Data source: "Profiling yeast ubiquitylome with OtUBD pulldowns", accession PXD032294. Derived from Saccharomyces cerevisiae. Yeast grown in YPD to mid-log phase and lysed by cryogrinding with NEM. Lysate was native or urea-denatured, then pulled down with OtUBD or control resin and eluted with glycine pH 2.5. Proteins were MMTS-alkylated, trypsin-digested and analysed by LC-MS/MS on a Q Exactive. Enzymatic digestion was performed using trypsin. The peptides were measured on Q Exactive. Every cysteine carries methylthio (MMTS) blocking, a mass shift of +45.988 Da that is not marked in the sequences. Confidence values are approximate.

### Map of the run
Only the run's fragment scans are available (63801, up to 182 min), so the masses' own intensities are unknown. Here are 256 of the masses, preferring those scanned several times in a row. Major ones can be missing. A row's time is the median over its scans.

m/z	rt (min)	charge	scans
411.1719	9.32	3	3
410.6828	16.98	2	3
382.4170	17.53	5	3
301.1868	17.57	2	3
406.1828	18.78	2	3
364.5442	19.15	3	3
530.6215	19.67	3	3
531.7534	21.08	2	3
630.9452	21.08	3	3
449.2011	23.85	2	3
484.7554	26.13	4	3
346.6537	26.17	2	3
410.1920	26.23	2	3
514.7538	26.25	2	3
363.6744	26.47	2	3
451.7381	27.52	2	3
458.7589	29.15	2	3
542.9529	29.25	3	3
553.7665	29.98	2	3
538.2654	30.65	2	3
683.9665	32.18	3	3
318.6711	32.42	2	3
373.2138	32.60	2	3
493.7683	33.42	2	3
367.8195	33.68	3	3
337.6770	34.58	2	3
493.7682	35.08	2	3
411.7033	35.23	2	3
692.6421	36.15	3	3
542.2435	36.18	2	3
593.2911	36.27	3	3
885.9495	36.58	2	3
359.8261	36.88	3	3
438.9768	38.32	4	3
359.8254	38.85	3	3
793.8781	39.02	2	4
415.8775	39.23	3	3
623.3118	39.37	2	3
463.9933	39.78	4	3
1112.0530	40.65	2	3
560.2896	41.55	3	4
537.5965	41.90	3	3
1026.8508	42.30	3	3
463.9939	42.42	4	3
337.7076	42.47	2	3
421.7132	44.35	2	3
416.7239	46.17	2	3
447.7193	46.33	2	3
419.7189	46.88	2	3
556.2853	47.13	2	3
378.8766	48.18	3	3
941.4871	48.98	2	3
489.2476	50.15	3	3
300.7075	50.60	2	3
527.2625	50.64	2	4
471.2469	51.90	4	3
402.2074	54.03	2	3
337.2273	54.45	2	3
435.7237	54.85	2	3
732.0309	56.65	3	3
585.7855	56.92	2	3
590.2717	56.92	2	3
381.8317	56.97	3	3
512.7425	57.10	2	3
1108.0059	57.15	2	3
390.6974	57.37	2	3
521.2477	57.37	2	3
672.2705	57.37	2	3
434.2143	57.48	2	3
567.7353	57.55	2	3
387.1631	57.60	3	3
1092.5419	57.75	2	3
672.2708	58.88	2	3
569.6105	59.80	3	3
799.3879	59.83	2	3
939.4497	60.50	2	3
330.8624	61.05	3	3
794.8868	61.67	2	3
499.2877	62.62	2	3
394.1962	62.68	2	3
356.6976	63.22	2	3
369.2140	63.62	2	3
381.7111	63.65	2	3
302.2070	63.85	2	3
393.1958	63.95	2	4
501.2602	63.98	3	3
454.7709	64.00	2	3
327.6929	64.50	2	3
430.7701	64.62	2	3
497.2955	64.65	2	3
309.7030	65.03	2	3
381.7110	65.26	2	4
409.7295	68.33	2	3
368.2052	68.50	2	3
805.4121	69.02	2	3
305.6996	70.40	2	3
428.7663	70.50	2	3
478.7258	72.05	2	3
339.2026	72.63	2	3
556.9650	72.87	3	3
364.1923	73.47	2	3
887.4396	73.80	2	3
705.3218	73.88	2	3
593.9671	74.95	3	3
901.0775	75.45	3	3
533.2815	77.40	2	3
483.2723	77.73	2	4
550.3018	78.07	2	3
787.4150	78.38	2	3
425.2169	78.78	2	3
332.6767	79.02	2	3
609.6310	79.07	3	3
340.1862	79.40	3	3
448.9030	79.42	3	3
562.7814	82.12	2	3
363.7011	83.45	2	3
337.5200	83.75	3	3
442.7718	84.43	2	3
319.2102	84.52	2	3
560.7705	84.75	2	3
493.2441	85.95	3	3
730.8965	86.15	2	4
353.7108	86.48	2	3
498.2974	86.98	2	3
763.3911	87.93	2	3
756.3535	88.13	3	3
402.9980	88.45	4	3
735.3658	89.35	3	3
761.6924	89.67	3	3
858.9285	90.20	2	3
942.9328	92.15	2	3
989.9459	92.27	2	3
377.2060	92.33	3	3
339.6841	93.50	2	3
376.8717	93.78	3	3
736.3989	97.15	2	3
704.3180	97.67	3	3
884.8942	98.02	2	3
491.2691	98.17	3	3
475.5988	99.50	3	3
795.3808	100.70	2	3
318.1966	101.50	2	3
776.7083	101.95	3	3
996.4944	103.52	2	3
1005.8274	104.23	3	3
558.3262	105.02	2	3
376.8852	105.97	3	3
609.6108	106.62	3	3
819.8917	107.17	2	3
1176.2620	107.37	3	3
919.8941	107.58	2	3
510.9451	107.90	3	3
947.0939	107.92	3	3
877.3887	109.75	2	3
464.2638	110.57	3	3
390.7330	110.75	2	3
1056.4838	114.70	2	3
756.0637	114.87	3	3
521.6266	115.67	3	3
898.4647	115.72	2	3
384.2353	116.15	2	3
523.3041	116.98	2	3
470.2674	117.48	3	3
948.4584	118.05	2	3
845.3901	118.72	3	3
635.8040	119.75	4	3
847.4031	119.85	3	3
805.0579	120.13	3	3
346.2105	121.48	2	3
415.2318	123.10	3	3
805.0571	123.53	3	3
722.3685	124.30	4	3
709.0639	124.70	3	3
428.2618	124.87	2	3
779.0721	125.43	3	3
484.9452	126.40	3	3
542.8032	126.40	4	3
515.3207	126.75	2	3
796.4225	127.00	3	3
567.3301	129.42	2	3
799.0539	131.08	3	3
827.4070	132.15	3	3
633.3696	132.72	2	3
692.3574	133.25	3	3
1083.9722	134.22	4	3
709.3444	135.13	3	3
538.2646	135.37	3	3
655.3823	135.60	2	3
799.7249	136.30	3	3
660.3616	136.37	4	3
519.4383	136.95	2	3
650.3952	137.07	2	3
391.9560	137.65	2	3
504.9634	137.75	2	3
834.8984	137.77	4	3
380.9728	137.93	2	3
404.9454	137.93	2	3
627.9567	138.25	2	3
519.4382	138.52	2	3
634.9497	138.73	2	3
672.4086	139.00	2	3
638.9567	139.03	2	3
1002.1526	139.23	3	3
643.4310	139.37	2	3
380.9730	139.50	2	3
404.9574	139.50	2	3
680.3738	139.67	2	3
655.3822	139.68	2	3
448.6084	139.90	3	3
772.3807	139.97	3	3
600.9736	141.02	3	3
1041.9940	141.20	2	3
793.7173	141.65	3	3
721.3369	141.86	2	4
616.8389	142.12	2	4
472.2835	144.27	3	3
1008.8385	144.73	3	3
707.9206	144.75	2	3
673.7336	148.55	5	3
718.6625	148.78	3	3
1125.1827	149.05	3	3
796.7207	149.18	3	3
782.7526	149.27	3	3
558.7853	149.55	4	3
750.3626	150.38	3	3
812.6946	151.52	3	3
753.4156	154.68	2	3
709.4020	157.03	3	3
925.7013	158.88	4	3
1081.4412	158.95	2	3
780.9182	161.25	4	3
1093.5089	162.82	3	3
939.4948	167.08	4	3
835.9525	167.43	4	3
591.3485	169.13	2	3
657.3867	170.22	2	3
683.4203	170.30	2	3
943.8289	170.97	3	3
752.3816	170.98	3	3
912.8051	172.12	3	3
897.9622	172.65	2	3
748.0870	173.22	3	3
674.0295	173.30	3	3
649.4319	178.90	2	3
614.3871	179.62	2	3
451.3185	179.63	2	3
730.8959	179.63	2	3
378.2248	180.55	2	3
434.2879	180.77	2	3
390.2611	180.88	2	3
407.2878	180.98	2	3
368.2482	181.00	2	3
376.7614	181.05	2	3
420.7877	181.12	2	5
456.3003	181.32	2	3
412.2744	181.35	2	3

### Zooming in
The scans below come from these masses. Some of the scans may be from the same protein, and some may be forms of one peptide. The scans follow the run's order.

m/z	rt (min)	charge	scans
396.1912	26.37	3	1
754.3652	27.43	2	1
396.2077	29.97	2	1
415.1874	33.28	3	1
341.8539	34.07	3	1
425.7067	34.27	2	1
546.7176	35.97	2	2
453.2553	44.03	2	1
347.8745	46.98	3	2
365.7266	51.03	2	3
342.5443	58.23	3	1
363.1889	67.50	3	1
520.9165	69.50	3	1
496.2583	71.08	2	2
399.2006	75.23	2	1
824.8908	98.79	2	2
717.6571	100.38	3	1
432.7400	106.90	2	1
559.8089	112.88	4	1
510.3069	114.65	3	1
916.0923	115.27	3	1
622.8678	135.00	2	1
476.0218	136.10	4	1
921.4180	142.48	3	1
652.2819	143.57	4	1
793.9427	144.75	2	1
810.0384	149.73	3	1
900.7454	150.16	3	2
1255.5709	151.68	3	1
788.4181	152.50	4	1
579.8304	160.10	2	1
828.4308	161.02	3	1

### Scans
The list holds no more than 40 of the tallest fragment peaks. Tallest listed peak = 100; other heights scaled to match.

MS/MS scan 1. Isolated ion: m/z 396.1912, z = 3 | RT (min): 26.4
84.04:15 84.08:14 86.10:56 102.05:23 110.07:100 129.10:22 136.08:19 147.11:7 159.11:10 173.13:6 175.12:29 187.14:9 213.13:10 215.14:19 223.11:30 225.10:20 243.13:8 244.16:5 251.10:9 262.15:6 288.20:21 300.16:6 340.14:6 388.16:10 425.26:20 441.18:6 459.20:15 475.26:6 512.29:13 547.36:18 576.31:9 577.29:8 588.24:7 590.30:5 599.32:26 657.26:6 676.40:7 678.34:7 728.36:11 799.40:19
Hits:
- HSYAQ[Deamidated]SSHIR (prob. 0.99)
Source protein: Small ribosomal subunit protein eS1B (RPS1B, P23248) (or a close relative)
Fragment assignments: 110.07 [Imm-H] | 86.10 [Imm-L/I] | 223.11 [int SY-CO] | 175.12 [y1] | 599.32 [y5] | 288.20 [y2] | 225.10 [b2] | 425.26 [y3] | 799.40 [y7] | 136.08 [Imm-Y] | 459.20 [b4] | 512.29 [y4] | 728.36 [y6] | 213.13 [y3^2] | 388.16 [b3] | 251.10 [int SY] | 588.24 [b5] | 441.18 [b4-H2O] | 300.16 [y5^2] | 657.26 [b6-H2O]

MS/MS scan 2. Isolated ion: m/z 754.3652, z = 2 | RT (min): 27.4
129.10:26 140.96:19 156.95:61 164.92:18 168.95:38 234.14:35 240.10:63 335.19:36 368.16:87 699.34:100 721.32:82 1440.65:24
Hits:
- [Gln->pyro-Glu]-QQQQQQNHGITSK (prob. 0.90)
Source protein: Vacuolar segregation protein 7 (VAC7, P53950)
Fragment assignments: 368.16 [b3] | 240.10 [b2] | 335.19 [y3] | 234.14 [y2] | 129.10 [y1-H2O]

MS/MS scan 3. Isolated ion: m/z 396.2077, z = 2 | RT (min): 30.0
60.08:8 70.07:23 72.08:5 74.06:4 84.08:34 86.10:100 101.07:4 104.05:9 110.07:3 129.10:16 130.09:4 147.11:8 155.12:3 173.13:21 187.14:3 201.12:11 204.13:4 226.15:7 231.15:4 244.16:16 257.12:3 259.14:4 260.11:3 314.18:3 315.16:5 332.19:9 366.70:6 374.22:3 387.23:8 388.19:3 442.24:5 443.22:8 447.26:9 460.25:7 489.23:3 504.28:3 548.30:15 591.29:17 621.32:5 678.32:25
Hits:
- LSMQQGK (prob. 0.99)
Source protein: Mitochondrial import receptor subunit TOM20 (TOM20, P35180)
Fragment assignments: 86.10 [Imm-L/I] | 84.08 [Imm-K-NH3] | 678.32 [y6] | 173.13 [a2] | 591.29 [y5] | 129.10 [y1-H2O] | 201.12 [b2] | 104.05 [Imm-M] | 332.19 [y3] | 443.22 [y4-NH3] | 147.11 [y1] | 460.25 [y4] | 315.16 [y3-NH3] | 442.24 [y4-H2O] | 130.09 [y1-NH3] | 101.07 [Imm-Q] | 204.13 [y2] | 260.11 [int MQ] | 314.18 [y3-H2O] | 257.12 [int QQ]

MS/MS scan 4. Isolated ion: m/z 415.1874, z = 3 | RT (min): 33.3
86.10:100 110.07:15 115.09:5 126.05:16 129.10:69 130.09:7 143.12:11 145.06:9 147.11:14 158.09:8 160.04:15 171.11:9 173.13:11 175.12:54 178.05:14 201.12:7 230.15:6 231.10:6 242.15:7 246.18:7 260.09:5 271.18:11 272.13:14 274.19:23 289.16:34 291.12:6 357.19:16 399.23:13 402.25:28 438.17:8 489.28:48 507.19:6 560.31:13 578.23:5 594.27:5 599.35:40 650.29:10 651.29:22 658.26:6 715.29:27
Hits: no peptide assigned

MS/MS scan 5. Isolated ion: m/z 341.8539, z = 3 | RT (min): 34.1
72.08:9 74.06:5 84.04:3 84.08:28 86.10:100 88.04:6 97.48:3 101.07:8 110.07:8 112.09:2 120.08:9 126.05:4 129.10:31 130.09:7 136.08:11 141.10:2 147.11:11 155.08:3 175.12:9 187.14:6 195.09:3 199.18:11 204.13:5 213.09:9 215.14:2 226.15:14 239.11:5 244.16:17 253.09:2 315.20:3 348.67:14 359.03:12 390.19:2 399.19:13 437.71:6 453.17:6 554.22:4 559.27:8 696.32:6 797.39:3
Hits:
- LLTHDEAPK (prob. 0.99)
Source protein: PAN2-PAN3 deadenylation complex catalytic subunit PAN2 (PAN2, P53010)
Fragment assignments: 86.10 [Imm-L/I] | 129.10 [y1-H2O] | 84.08 [Imm-K-NH3] | 244.16 [y2] | 348.67 [y6^2] | 226.15 [y2-H2O] | 399.19 [y7^2] | 147.11 [y1] | 199.18 [a2] | 559.27 [y5] | 110.07 [Imm-H] | 130.09 [y1-NH3] | 88.04 [Imm-D] | 696.32 [y6] | 187.14 [int LT-CO] | 453.17 [int HDEA] | 74.06 [y1^2] | 239.11 [int TH] | 84.04 [Imm-E-H2O] | 315.20 [y3] | 797.39 [y7] | 253.09 [int HD] | 215.14 [int LT] | 390.19 [y7-H2O^2]

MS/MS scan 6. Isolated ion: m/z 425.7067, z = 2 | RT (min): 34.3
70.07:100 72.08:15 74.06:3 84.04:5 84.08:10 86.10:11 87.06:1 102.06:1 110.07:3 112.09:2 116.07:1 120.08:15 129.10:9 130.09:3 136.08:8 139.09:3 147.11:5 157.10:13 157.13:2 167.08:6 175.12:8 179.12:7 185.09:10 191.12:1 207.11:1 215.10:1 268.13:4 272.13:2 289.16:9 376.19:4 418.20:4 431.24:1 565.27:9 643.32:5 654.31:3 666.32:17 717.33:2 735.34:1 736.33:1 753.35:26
Hits:
- PSTFENR (prob. 0.99)
Source protein: Small ribosomal subunit protein eS1B (RPS1B, P23248) (or a close relative)
Fragment assignments: 70.07 [Imm-P] | 753.35 [y6] | 666.32 [y5] | 120.08 [Imm-F] | 157.10 [a2] | 185.09 [b2] | 289.16 [y2] | 565.27 [y4] | 175.12 [y1] | 167.08 [b2-H2O] | 84.04 [Imm-E-H2O] | 418.20 [y3] | 268.13 [b3-H2O] | 74.06 [Imm-T] | 272.13 [y2-NH3] | 112.09 [Imm-R-NH3] | 735.34 [y6-H2O] | 102.06 [Imm-E] | 87.06 [Imm-N]

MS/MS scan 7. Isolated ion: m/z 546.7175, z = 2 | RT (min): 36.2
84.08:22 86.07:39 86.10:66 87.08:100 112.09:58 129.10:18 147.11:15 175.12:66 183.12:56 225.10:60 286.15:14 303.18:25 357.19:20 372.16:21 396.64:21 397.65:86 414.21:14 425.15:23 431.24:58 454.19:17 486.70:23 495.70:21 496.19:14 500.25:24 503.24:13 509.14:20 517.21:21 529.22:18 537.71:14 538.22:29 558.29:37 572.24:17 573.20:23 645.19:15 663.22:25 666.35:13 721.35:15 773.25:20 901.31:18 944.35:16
Hits: unassigned

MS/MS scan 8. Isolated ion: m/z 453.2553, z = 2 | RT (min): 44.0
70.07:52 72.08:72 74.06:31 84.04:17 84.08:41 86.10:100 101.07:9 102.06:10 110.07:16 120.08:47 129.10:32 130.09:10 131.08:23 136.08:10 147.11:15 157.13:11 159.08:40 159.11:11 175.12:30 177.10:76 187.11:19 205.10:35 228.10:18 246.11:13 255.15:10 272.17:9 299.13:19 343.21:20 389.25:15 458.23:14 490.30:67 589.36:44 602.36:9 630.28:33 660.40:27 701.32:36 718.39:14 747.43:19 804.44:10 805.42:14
Hits:
- TGSAVTLTR (prob. 0.99)
Source protein: Negative regulator of sporulation MDS3 (MDS3, P53094)
Fragment assignments: 86.10 [Imm-L/I] | 72.08 [Imm-V] | 490.30 [y4] | 589.36 [y5] | 159.08 [b2] | 74.06 [a1] | 175.12 [y1] | 660.40 [y6] | 131.08 [a2] | 747.43 [y7] | 299.13 [b4-H2O] | 228.10 [b3-H2O] | 389.25 [y3] | 246.11 [b3] | 804.44 [y8]

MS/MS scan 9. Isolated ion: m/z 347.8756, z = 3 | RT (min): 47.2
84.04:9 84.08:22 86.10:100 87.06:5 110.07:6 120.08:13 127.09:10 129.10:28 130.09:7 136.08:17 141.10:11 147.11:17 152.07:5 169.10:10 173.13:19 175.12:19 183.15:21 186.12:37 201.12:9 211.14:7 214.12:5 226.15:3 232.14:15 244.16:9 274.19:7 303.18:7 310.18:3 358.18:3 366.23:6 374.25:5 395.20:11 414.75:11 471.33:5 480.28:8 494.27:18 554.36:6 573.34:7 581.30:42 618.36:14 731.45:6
Hits:
- NVPIM[Oxidation]VKPK (prob. 0.99)
Source protein: Glycerol uptake/efflux facilitator protein (FPS1, P23900)
Fragment assignments: 86.10 [Imm-L/I] | 186.12 [a2] | 129.10 [y1-H2O] | 84.08 [Imm-K-NH3] | 147.11 [y1] | 618.36 [y5] | 414.75 [y7^2] | 244.16 [y2] | 130.09 [y1-NH3] | 554.36 [y5-CH4SO] | 731.45 [y6] | 366.23 [y6^2] | 87.06 [a1] | 471.33 [y4] | 214.12 [b2] | 226.15 [y2-H2O] | 358.18 [int PIM[Oxidation]]

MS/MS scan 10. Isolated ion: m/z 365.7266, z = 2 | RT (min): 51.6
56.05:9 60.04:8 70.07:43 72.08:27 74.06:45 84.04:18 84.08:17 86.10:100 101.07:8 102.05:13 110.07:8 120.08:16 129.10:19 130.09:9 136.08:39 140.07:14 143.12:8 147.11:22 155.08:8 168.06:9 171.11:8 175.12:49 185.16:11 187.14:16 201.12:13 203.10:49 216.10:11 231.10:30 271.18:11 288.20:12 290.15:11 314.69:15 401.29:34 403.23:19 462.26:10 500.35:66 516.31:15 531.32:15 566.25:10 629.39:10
Hits: unidentified

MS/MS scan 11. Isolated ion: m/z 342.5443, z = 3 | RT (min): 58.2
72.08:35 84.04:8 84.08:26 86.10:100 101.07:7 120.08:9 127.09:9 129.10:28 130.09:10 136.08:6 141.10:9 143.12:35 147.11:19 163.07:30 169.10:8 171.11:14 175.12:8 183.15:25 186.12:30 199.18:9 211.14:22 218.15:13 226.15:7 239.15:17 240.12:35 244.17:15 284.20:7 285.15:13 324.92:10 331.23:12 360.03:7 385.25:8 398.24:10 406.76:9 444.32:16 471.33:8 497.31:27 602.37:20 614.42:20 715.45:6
Against scan 9, the neutral mass is about 15.99 Da lighter. The peaks in common include scan 9's y1, y2 and y4. Shifted by that mass, divided by the ion's charge: that scan's y5 to 602.37, y6 to 715.45, y7^2 to 406.76.
Hits:
- NVPIMVKPK (prob. 0.99)
Source protein: Glycerol uptake/efflux facilitator protein (FPS1, P23900)
Fragment assignments: 86.10 [Imm-L/I] | 72.08 [Imm-V] | 186.12 [a2] | 129.10 [y1-H2O] | 84.08 [Imm-K-NH3] | 602.37 [y5] | 147.11 [y1] | 244.17 [y2] | 398.24 [y7-NH3^2] | 130.09 [y1-NH3] | 406.76 [y7^2] | 471.33 [y4] | 226.15 [y2-H2O] | 715.45 [y6]

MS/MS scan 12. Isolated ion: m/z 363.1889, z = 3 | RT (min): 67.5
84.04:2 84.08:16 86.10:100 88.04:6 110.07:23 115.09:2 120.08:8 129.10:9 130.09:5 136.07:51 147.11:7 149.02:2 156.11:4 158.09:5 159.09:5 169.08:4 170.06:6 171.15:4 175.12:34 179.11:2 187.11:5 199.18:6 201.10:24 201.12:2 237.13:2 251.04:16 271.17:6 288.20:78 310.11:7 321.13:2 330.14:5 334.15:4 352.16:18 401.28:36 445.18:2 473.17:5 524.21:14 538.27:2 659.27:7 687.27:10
Hits: unidentified

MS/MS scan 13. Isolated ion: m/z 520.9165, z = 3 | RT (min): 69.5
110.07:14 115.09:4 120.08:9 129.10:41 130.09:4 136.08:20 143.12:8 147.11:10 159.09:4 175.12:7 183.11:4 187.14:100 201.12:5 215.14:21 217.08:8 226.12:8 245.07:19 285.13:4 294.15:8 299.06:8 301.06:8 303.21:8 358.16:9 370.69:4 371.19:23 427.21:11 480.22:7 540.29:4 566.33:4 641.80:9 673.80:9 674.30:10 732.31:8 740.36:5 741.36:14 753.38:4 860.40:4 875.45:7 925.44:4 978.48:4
Hits:
- TLDEIEKDHWM[Oxidation]K (prob. 0.99)
Source protein: Probable intramembrane protease YKL100C (YKL100C, P34248)
Fragment assignments: 187.14 [a2] | 129.10 [y1-H2O] | 215.14 [b2] | 245.07 [int DE] | 110.07 [Imm-H] | 147.11 [y1] | 674.30 [y10^2+i] | 641.80 [y10-CH4SO^2] | 673.80 [y10^2] | 358.16 [int LDE] | 294.15 [y2] | 217.08 [int DE-CO] | 732.31 [y5] | 480.22 [y3] | 159.09 [Imm-W] | 925.44 [y7-CH4SO] | 130.09 [y1-NH3] | 860.40 [y6]

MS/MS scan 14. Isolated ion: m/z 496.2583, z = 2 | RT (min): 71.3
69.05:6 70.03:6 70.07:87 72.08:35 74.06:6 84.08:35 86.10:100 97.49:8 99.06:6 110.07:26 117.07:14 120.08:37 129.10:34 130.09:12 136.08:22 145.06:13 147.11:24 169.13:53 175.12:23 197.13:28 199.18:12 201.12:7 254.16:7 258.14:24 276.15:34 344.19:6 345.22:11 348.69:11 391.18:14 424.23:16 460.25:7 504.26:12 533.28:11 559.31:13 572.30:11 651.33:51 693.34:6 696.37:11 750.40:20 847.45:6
Hits:
- GSPVFIDEK (prob. 0.99)
Source protein: K(+)/H(+) antiporter 1 (KHA1, P40309)
Fragment assignments: 86.10 [Imm-L/I] | 70.07 [Imm-P] | 169.13 [int PV-CO] | 651.33 [y5] | 120.08 [Imm-F] | 72.08 [Imm-V] | 84.08 [Imm-K-NH3] | 129.10 [y1-H2O] | 276.15 [y2] | 197.13 [int PV] | 147.11 [y1] | 258.14 [y2-H2O] | 750.40 [y6] | 424.23 [y7^2] | 391.18 [y3] | 117.07 [a2] | 145.06 [b2] | 130.09 [y1-NH3] | 504.26 [y4] | 572.30 [int PVFID] | 847.45 [y7] | 344.19 [int PVF]

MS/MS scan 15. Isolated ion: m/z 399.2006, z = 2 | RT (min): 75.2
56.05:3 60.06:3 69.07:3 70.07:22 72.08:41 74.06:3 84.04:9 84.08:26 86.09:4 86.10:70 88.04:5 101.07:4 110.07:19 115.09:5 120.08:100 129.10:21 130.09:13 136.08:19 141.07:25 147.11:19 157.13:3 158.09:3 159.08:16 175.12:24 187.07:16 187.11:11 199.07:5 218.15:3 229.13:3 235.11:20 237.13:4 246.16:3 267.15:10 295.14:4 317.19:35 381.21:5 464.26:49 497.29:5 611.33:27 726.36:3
Hits:
- ADFFAAR (prob. 0.99)
Source protein: Vacuolar segregation protein 7 (VAC7, P53950)
Fragment assignments: 120.08 [Imm-F] | 464.26 [y4] | 317.19 [y3] | 611.33 [y5] | 175.12 [y1] | 159.08 [a2] | 187.07 [b2] | 267.15 [int FF-CO] | 88.04 [Imm-D] | 295.14 [int FF] | 158.09 [y1-NH3] | 726.36 [y6] | 246.16 [y2] | 229.13 [y2-NH3]

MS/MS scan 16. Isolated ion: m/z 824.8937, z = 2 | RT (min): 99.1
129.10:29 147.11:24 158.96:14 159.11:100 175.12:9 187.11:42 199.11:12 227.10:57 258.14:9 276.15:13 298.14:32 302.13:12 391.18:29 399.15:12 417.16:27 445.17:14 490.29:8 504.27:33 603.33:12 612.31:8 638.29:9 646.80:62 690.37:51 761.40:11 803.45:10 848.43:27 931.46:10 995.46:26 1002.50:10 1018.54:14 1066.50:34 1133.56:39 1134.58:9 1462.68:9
Hits:
- SVDDVDTNLSVIDEK (prob. 0.90)
Source protein: K(+)/H(+) antiporter 1 (KHA1, P40309)
Fragment assignments: 159.11 [a2] | 690.37 [y6] | 187.11 [b2] | 1133.56 [y10] | 504.27 [y4] | 129.10 [y1-H2O] | 391.18 [y3] | 417.16 [b4] | 147.11 [y1] | 1018.54 [y9] | 276.15 [y2] | 302.13 [b3] | 603.33 [y5] | 399.15 [b4-H2O] | 803.45 [y7] | 258.14 [y2-H2O] | 1462.68 [y13]

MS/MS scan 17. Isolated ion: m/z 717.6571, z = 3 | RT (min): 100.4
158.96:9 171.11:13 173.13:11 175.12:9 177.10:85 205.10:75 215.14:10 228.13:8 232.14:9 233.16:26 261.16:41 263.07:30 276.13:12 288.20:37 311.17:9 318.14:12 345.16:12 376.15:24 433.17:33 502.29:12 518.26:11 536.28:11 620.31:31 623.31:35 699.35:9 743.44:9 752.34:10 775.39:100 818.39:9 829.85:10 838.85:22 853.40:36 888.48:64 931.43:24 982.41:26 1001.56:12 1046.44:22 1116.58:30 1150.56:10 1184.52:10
Hits:
- GFASIYNTNHDNSSYFTGR (prob. 0.90)
Source protein: Uncharacterized transporter YHL008C (YHL008C, P38750)
Fragment assignments: 177.10 [a2] | 205.10 [b2] | 931.43 [y8] | 1046.44 [y9] | 276.13 [b3] | 345.16 [b4-H2O] | 829.85 [y14-NH3^2] | 175.12 [y1] | 232.14 [y2]

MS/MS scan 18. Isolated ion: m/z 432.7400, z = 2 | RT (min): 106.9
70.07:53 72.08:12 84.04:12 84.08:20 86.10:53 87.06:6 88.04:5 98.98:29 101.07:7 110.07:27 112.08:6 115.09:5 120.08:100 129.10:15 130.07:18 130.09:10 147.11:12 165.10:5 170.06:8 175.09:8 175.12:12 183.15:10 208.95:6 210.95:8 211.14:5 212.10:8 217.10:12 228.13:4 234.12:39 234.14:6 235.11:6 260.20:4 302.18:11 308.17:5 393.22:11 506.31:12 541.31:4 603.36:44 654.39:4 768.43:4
Hits:
- NFPIFAR (prob. 0.95)
Source protein: Negative regulator of sporulation MDS3 (MDS3, P53094)
Fragment assignments: 120.08 [Imm-F] | 86.10 [Imm-L/I] | 70.07 [Imm-P] | 603.36 [y5] | 234.12 [a2] | 506.31 [y4] | 175.12 [y1] | 393.22 [y3] | 302.18 [y5^2] | 183.15 [int PI-CO] | 87.06 [a1] | 211.14 [int PI]

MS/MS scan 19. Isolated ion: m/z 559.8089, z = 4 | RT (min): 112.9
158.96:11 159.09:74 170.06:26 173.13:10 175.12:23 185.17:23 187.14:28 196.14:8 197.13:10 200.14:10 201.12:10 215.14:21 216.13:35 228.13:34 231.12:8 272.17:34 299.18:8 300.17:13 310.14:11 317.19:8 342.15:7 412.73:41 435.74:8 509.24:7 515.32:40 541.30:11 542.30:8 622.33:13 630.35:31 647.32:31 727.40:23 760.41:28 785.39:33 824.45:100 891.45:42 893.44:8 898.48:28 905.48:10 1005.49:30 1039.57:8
Hits:
- KHQDLYLWLSKPPN[Deamidated]GPTIK (prob. 0.99)
Source protein: Ribosome biogenesis protein BRX1 (BRX1, Q08235)
Fragment assignments: 824.45 [y8] | 159.09 [Imm-W] | 412.73 [y8^2] | 515.32 [y5] | 216.13 [int SK] | 272.17 [int LW-CO] | 785.39 [b6] | 630.35 [y6] | 187.14 [int TI-CO] | 898.48 [b7] | 727.40 [y7] | 215.14 [int TI] | 622.33 [b5] | 300.17 [int LW] | 310.14 [int PPN[Deamidated]] | 197.13 [int TI-H2O] | 173.13 [int LS-CO] | 201.12 [int LS] | 1039.57 [y10] | 509.24 [b4]

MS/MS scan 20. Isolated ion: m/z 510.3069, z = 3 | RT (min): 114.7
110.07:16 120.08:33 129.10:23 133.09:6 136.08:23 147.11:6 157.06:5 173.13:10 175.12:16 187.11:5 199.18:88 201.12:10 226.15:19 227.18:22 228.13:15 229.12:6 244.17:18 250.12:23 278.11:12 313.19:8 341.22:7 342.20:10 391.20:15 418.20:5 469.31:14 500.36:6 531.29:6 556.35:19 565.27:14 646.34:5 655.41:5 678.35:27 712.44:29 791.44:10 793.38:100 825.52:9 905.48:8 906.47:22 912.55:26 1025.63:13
Hits:
- LLNYLSLGVSPKPK (prob. 0.99)
Source protein: K(+)/H(+) antiporter 1 (KHA1, P40309)
Fragment assignments: 199.18 [a2] | 712.44 [y7] | 912.55 [y9] | 129.10 [y1-H2O] | 136.08 [Imm-Y] | 227.18 [b2] | 556.35 [y5] | 226.15 [y2-H2O] | 244.17 [y2] | 391.20 [int LNY] | 469.31 [y4] | 1025.63 [y10] | 825.52 [y8] | 313.19 [int SPK] | 341.22 [b3] | 147.11 [y1] | 655.41 [y6]

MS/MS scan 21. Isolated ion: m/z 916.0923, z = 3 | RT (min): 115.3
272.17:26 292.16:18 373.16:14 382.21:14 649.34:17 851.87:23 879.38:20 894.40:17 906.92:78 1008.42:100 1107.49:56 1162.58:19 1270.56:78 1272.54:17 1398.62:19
Hits:
- VLYKPTSSN[Deamidated]GNWQYVEDDETFPR (prob. 0.75)
- VLYKPTSSNGN[Deamidated]WQYVEDDETFPR (prob. 0.15)
Source protein: GID complex subunit 7 (GID7, P25569)
Fragment assignments (first sequence): 1008.42 [y8] | 1270.56 [y10] | 1107.49 [y9] | 272.17 [y2] | 879.38 [y7] | 1162.58 [b11] | 1398.62 [y11] | 292.16 [int YK] | 649.34 [y5]

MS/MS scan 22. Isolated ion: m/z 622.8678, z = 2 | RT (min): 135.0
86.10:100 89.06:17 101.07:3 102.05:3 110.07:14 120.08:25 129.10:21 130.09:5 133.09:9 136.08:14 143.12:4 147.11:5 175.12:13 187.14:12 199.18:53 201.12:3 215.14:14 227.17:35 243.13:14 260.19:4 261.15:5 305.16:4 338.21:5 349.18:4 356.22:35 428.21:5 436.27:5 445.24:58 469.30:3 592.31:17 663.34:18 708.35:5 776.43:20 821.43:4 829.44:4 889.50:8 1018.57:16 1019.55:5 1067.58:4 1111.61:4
Hits:
- ILEIIAFPSNK (prob. 0.99)
Source protein: SVP1-like protein 2 (HSV2, P50079)
Fragment assignments: 86.10 [Imm-L/I] | 445.24 [y4] | 199.18 [a2] | 227.17 [b2] | 356.22 [b3] | 120.08 [Imm-F] | 129.10 [y1-H2O] | 776.43 [y7] | 663.34 [y6] | 592.31 [y5] | 243.13 [int LE] | 215.14 [int LE-CO] | 889.50 [y8] | 130.09 [y1-NH3] | 338.21 [b3-H2O] | 261.15 [y2] | 428.21 [y4-NH3] | 147.11 [y1] | 102.05 [Imm-E] | 469.30 [b4]

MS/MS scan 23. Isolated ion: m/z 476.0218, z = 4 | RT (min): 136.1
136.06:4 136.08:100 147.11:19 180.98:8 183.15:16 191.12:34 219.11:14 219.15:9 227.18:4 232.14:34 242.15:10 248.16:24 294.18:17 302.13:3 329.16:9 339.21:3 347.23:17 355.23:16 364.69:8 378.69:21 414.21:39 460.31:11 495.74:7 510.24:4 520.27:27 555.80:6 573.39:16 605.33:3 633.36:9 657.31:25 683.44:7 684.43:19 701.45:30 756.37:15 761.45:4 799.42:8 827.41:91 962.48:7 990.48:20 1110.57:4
Hits:
- RHSEFVAYPIQLLVTK (prob. 0.99)
Source protein: ATP-dependent molecular chaperone HSC82 (HSC82, P15108)
Fragment assignments: 136.08 [Imm-Y] | 827.41 [b7] | 414.21 [b7^2] | 701.45 [y6] | 657.31 [b5] | 248.16 [y2] | 378.69 [b6^2] | 990.48 [b8] | 147.11 [y1] | 684.43 [y6-NH3] | 347.23 [y3] | 355.23 [int IQL] | 573.39 [y5] | 756.37 [b6] | 460.31 [y4] | 242.15 [int IQ] | 329.16 [b5^2] | 799.42 [a7] | 683.44 [y6-H2O] | 495.74 [b8^2] | 962.48 [a8] | 227.18 [int LL] | 510.24 [b4]

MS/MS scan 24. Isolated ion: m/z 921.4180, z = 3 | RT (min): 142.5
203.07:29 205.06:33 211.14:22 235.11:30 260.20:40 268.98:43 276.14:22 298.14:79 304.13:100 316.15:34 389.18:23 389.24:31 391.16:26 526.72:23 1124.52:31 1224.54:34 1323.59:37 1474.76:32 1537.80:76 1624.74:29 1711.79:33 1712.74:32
Hits: unknown

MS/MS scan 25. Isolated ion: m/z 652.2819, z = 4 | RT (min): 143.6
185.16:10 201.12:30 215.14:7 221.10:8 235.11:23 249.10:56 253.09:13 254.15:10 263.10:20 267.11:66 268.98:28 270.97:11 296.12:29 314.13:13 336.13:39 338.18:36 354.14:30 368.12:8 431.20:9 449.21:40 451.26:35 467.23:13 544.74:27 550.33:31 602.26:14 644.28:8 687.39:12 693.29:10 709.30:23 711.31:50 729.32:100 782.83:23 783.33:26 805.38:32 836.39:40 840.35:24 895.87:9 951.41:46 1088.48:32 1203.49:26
Hits:
- EHSLFDPTDFDVDHDCHVIYR (prob. 0.99)
Source protein: Probable intramembrane protease YKL100C (YKL100C, P34248)
Fragment assignments: 729.32 [b6] | 267.11 [b2] | 249.10 [b2-H2O] | 711.31 [b6-H2O] | 951.41 [y7] | 836.39 [y6] | 449.21 [b4-H2O] | 336.13 [b3-H2O] | 338.18 [y2] | 451.26 [y3] | 1088.48 [y8] | 550.33 [y4] | 201.12 [int SL] | 354.14 [b3] | 296.12 [int DPT-H2O] | 544.74 [y8^2] | 783.33 [y12^2+i] | 1203.49 [y9] | 840.35 [y13^2] | 709.30 [y11^2] | 782.83 [y12^2] | 235.11 [int FD-CO] | 263.10 [int FD] | 602.26 [y9^2] | 253.09 [int DH] | 314.13 [int DPT] | 467.23 [b4] | 687.39 [y5] | 368.12 [int DHD]

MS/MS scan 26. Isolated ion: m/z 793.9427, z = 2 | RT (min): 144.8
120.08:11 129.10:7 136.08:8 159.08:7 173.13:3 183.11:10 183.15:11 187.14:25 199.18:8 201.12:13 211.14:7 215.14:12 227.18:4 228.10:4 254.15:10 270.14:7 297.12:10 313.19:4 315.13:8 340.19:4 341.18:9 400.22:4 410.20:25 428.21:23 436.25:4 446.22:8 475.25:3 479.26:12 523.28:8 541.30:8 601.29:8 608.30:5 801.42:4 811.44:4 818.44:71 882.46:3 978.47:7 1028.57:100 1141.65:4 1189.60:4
Hits:
- ISASSLPIPIENFAK (prob. 0.90)
Source protein: Negative regulator of sporulation MDS3 (MDS3, P53094)
Fragment assignments: 1028.57 [y9] | 818.44 [y7] | 428.21 [b5-H2O] | 201.12 [b2] | 479.26 [y4] | 183.15 [int LP-CO] | 120.08 [Imm-F] | 183.11 [b2-H2O] | 254.15 [b3-H2O] | 341.18 [b4-H2O] | 541.30 [b6-H2O] | 446.22 [b5] | 601.29 [int PIENF] | 211.14 [int LP] | 129.10 [y1-H2O] | 159.08 [int SA] | 608.30 [y5] | 340.19 [int PIE] | 801.42 [y7-NH3] | 1141.65 [y10] | 173.13 [a2]

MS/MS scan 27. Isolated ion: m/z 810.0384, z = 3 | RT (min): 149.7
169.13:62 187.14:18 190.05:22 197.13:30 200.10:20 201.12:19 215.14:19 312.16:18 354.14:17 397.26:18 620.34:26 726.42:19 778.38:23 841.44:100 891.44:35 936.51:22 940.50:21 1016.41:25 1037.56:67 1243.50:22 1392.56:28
Hits:
- [Acetyl]-M[Oxidation]NNWQHFFNNPVDLSEHLK (prob. 0.90)
Source protein: PAN2-PAN3 deadenylation complex catalytic subunit PAN2 (PAN2, P53010)
Fragment assignments: 841.44 [y7] | 1037.56 [y9] | 169.13 [int PV-CO] | 197.13 [int PV] | 1016.41 [b7] | 190.05 [b1] | 940.50 [y8] | 726.42 [y6] | 201.12 [int LS] | 397.26 [y3] | 354.14 [b3-CH4SO]

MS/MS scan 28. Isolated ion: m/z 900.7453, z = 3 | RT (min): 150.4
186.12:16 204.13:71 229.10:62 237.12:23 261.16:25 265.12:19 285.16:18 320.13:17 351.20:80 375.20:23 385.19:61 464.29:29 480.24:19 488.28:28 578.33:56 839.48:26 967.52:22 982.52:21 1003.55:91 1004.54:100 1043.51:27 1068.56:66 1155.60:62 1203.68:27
Hits: no reliable match

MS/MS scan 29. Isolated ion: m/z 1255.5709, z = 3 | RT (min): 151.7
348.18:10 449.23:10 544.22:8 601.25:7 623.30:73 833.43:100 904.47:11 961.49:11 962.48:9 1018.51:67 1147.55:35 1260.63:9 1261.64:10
Hits:
- TVSWADDLESGLGAEDDLEQDEQLEGGAPISSTSNK as its M+1 isotope (prob. 0.90)
Source protein: Pheromone-processing carboxypeptidase KEX1 (KEX1, P09620)
Fragment assignments: 833.43 [y8] | 623.30 [y6] | 1018.51 [y11] | 1147.55 [y12] | 961.49 [y10] | 904.47 [y9] | 348.18 [y3] | 1261.64 [y13+i] | 449.23 [y4] | 1260.63 [y13]

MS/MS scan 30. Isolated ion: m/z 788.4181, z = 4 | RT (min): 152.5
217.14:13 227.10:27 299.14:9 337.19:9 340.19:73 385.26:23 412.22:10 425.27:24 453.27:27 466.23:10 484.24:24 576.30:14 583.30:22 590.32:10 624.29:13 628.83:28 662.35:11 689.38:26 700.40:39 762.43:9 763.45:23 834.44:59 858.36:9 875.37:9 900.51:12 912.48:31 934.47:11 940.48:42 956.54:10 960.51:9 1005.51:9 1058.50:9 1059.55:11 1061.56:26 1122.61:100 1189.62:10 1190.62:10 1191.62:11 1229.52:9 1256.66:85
Hits:
- VAYELLPGLSEVPDPSNIPQMHAGHIPLR (prob. 0.90)
Source protein: Pheromone-processing carboxypeptidase KEX1 (KEX1, P09620)
Fragment assignments: 1256.66 [y11] | 834.44 [y15^2] | 940.48 [y17^2] | 628.83 [y11^2] | 453.27 [int ELLP] | 689.38 [b6] | 484.24 [int PGLSE] | 763.45 [y7] | 385.26 [y3] | 583.30 [int PGLSEV] | 576.30 [b5] | 624.29 [int PDPSNI] | 900.51 [y8] | 956.54 [b9] | 412.22 [int PSNI] | 299.14 [int PSN]

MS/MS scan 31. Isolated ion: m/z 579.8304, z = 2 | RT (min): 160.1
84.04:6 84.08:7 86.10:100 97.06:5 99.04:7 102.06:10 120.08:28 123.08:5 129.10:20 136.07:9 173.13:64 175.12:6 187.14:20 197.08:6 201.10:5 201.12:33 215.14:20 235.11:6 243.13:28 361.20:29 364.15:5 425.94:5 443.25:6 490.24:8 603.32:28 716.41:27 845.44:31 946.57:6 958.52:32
Hits:
- SILEILEWR (prob. 0.99)
Source protein: Homeostatic regulator of DAG (CRM2, Q12275)
Fragment assignments: 86.10 [Imm-L/I] | 173.13 [a2] | 201.12 [b2] | 958.52 [y7] | 845.44 [y6] | 361.20 [y2] | 243.13 [int LE] | 603.32 [y4] | 716.41 [y5] | 215.14 [int LE-CO] | 102.06 [Imm-E] | 490.24 [y3] | 175.12 [y1] | 443.25 [b4] | 84.04 [Imm-E-H2O]

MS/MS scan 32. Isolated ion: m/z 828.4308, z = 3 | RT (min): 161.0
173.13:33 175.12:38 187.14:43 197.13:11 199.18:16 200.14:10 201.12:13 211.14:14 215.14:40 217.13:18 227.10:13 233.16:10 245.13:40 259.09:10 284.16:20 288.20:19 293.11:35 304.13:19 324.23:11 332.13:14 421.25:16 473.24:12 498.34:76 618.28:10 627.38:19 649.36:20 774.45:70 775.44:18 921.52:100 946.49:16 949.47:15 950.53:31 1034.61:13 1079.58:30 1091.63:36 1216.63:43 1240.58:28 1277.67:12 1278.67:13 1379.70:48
Hits:
- LTPFIDSSSTTNQGLFFEPIIR (prob. 0.90)
Source protein: E3 ubiquitin-protein ligase DMA2 (DMA2, P53924)
Fragment assignments: 921.52 [y7] | 498.34 [y4] | 774.45 [y6] | 187.14 [a2] | 245.13 [int PF] | 215.14 [b2] | 175.12 [y1] | 1091.63 [y9] | 627.38 [y5] | 288.20 [y2] | 217.13 [int PF-CO] | 211.14 [int PI] | 1034.61 [y8] | 227.10 [int EP] | 473.24 [int PFID] | 324.23 [int PII] | 197.13 [b2-H2O]

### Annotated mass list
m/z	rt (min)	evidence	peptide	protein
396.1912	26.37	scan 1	HSYAQ[Deamidated]SSHIR	RPS1B (or a close relative)
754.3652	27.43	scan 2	[Gln->pyro-Glu]-QQQQQQNHGITSK	VAC7
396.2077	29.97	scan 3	LSMQQGK	TOM20
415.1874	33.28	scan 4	unassigned	-
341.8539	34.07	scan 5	LLTHDEAPK	PAN2
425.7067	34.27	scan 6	PSTFENR	RPS1B (or a close relative)
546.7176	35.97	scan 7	unassigned	-
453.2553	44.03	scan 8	TGSAVTLTR	MDS3
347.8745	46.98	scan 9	NVPIM[Oxidation]VKPK	FPS1
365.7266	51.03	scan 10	unassigned	-
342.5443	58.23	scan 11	NVPIMVKPK	FPS1
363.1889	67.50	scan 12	unassigned	-
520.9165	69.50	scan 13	TLDEIEKDHWM[Oxidation]K	YKL100C
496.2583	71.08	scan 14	GSPVFIDEK	KHA1
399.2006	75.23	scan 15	ADFFAAR	VAC7
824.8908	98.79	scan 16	SVDDVDTNLSVIDEK	KHA1
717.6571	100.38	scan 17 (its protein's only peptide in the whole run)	GFASIYNTNHDNSSYFTGR	YHL008C (rests on one peptide)
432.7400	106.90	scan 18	NFPIFAR	MDS3
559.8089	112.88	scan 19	KHQDLYLWLSKPPN[Deamidated]GPTIK	BRX1
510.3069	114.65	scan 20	LLNYLSLGVSPKPK	KHA1
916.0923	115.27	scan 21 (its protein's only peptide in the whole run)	VLYKPTSSN[Deamidated]GNWQYVEDDETFPR (uncertain)	GID7 (rests on one peptide)
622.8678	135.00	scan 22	ILEIIAFPSNK	HSV2
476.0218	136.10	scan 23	RHSEFVAYPIQLLVTK	HSC82
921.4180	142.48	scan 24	unassigned	-
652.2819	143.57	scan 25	EHSLFDPTDFDVDHDCHVIYR	YKL100C
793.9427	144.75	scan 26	ISASSLPIPIENFAK	MDS3
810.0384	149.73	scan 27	[Acetyl]-M[Oxidation]NNWQHFFNNPVDLSEHLK	PAN2
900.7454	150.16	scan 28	unassigned	-
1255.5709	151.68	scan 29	TVSWADDLESGLGAEDDLEQDEQLEGGAPISSTSNK as its M+1 isotope	KEX1
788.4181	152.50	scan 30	VAYELLPGLSEVPDPSNIPQMHAGHIPLR	KEX1
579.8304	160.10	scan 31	SILEILEWR	CRM2
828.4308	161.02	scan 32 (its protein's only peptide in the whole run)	LTPFIDSSSTTNQGLFFEPIIR	DMA2 (rests on one peptide)

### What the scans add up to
- Scans 1 and 6: 2 peptides of Small ribosomal subunit protein eS1B (RPS1B, P23248). These scans cover residues 35-41 and 153-162 of its 255 residues. Each could also come from a close relative.
- Scans 2 and 15: 2 peptides of Vacuolar segregation protein 7 (VAC7, P53950). These scans cover residues 426-432 and 480-492 of its 1165 residues.
- Scans 5 and 27: 2 peptides of PAN2-PAN3 deadenylation complex catalytic subunit PAN2 (PAN2, P53010). These scans cover residues 1-19 and 894-902 of its 1115 residues.
- Scans 8, 18 and 26: 3 peptides of Negative regulator of sporulation MDS3 (MDS3, P53094). These scans cover residues 42-50, 471-485 and 629-635 of its 1487 residues.
- Scans 13 and 25: 2 peptides of Probable intramembrane protease YKL100C (YKL100C, P34248). These scans cover residues 114-134 and 269-280 of its 587 residues.
- Scans 14, 16 and 20: 3 peptides of K(+)/H(+) antiporter 1 (KHA1, P40309). These scans cover residues 497-510, 548-562 and 662-670 of its 873 residues.
- Scans 29 and 30: 2 peptides of Pheromone-processing carboxypeptidase KEX1 (KEX1, P09620). These scans cover residues 31-59 and 664-699 of its 729 residues.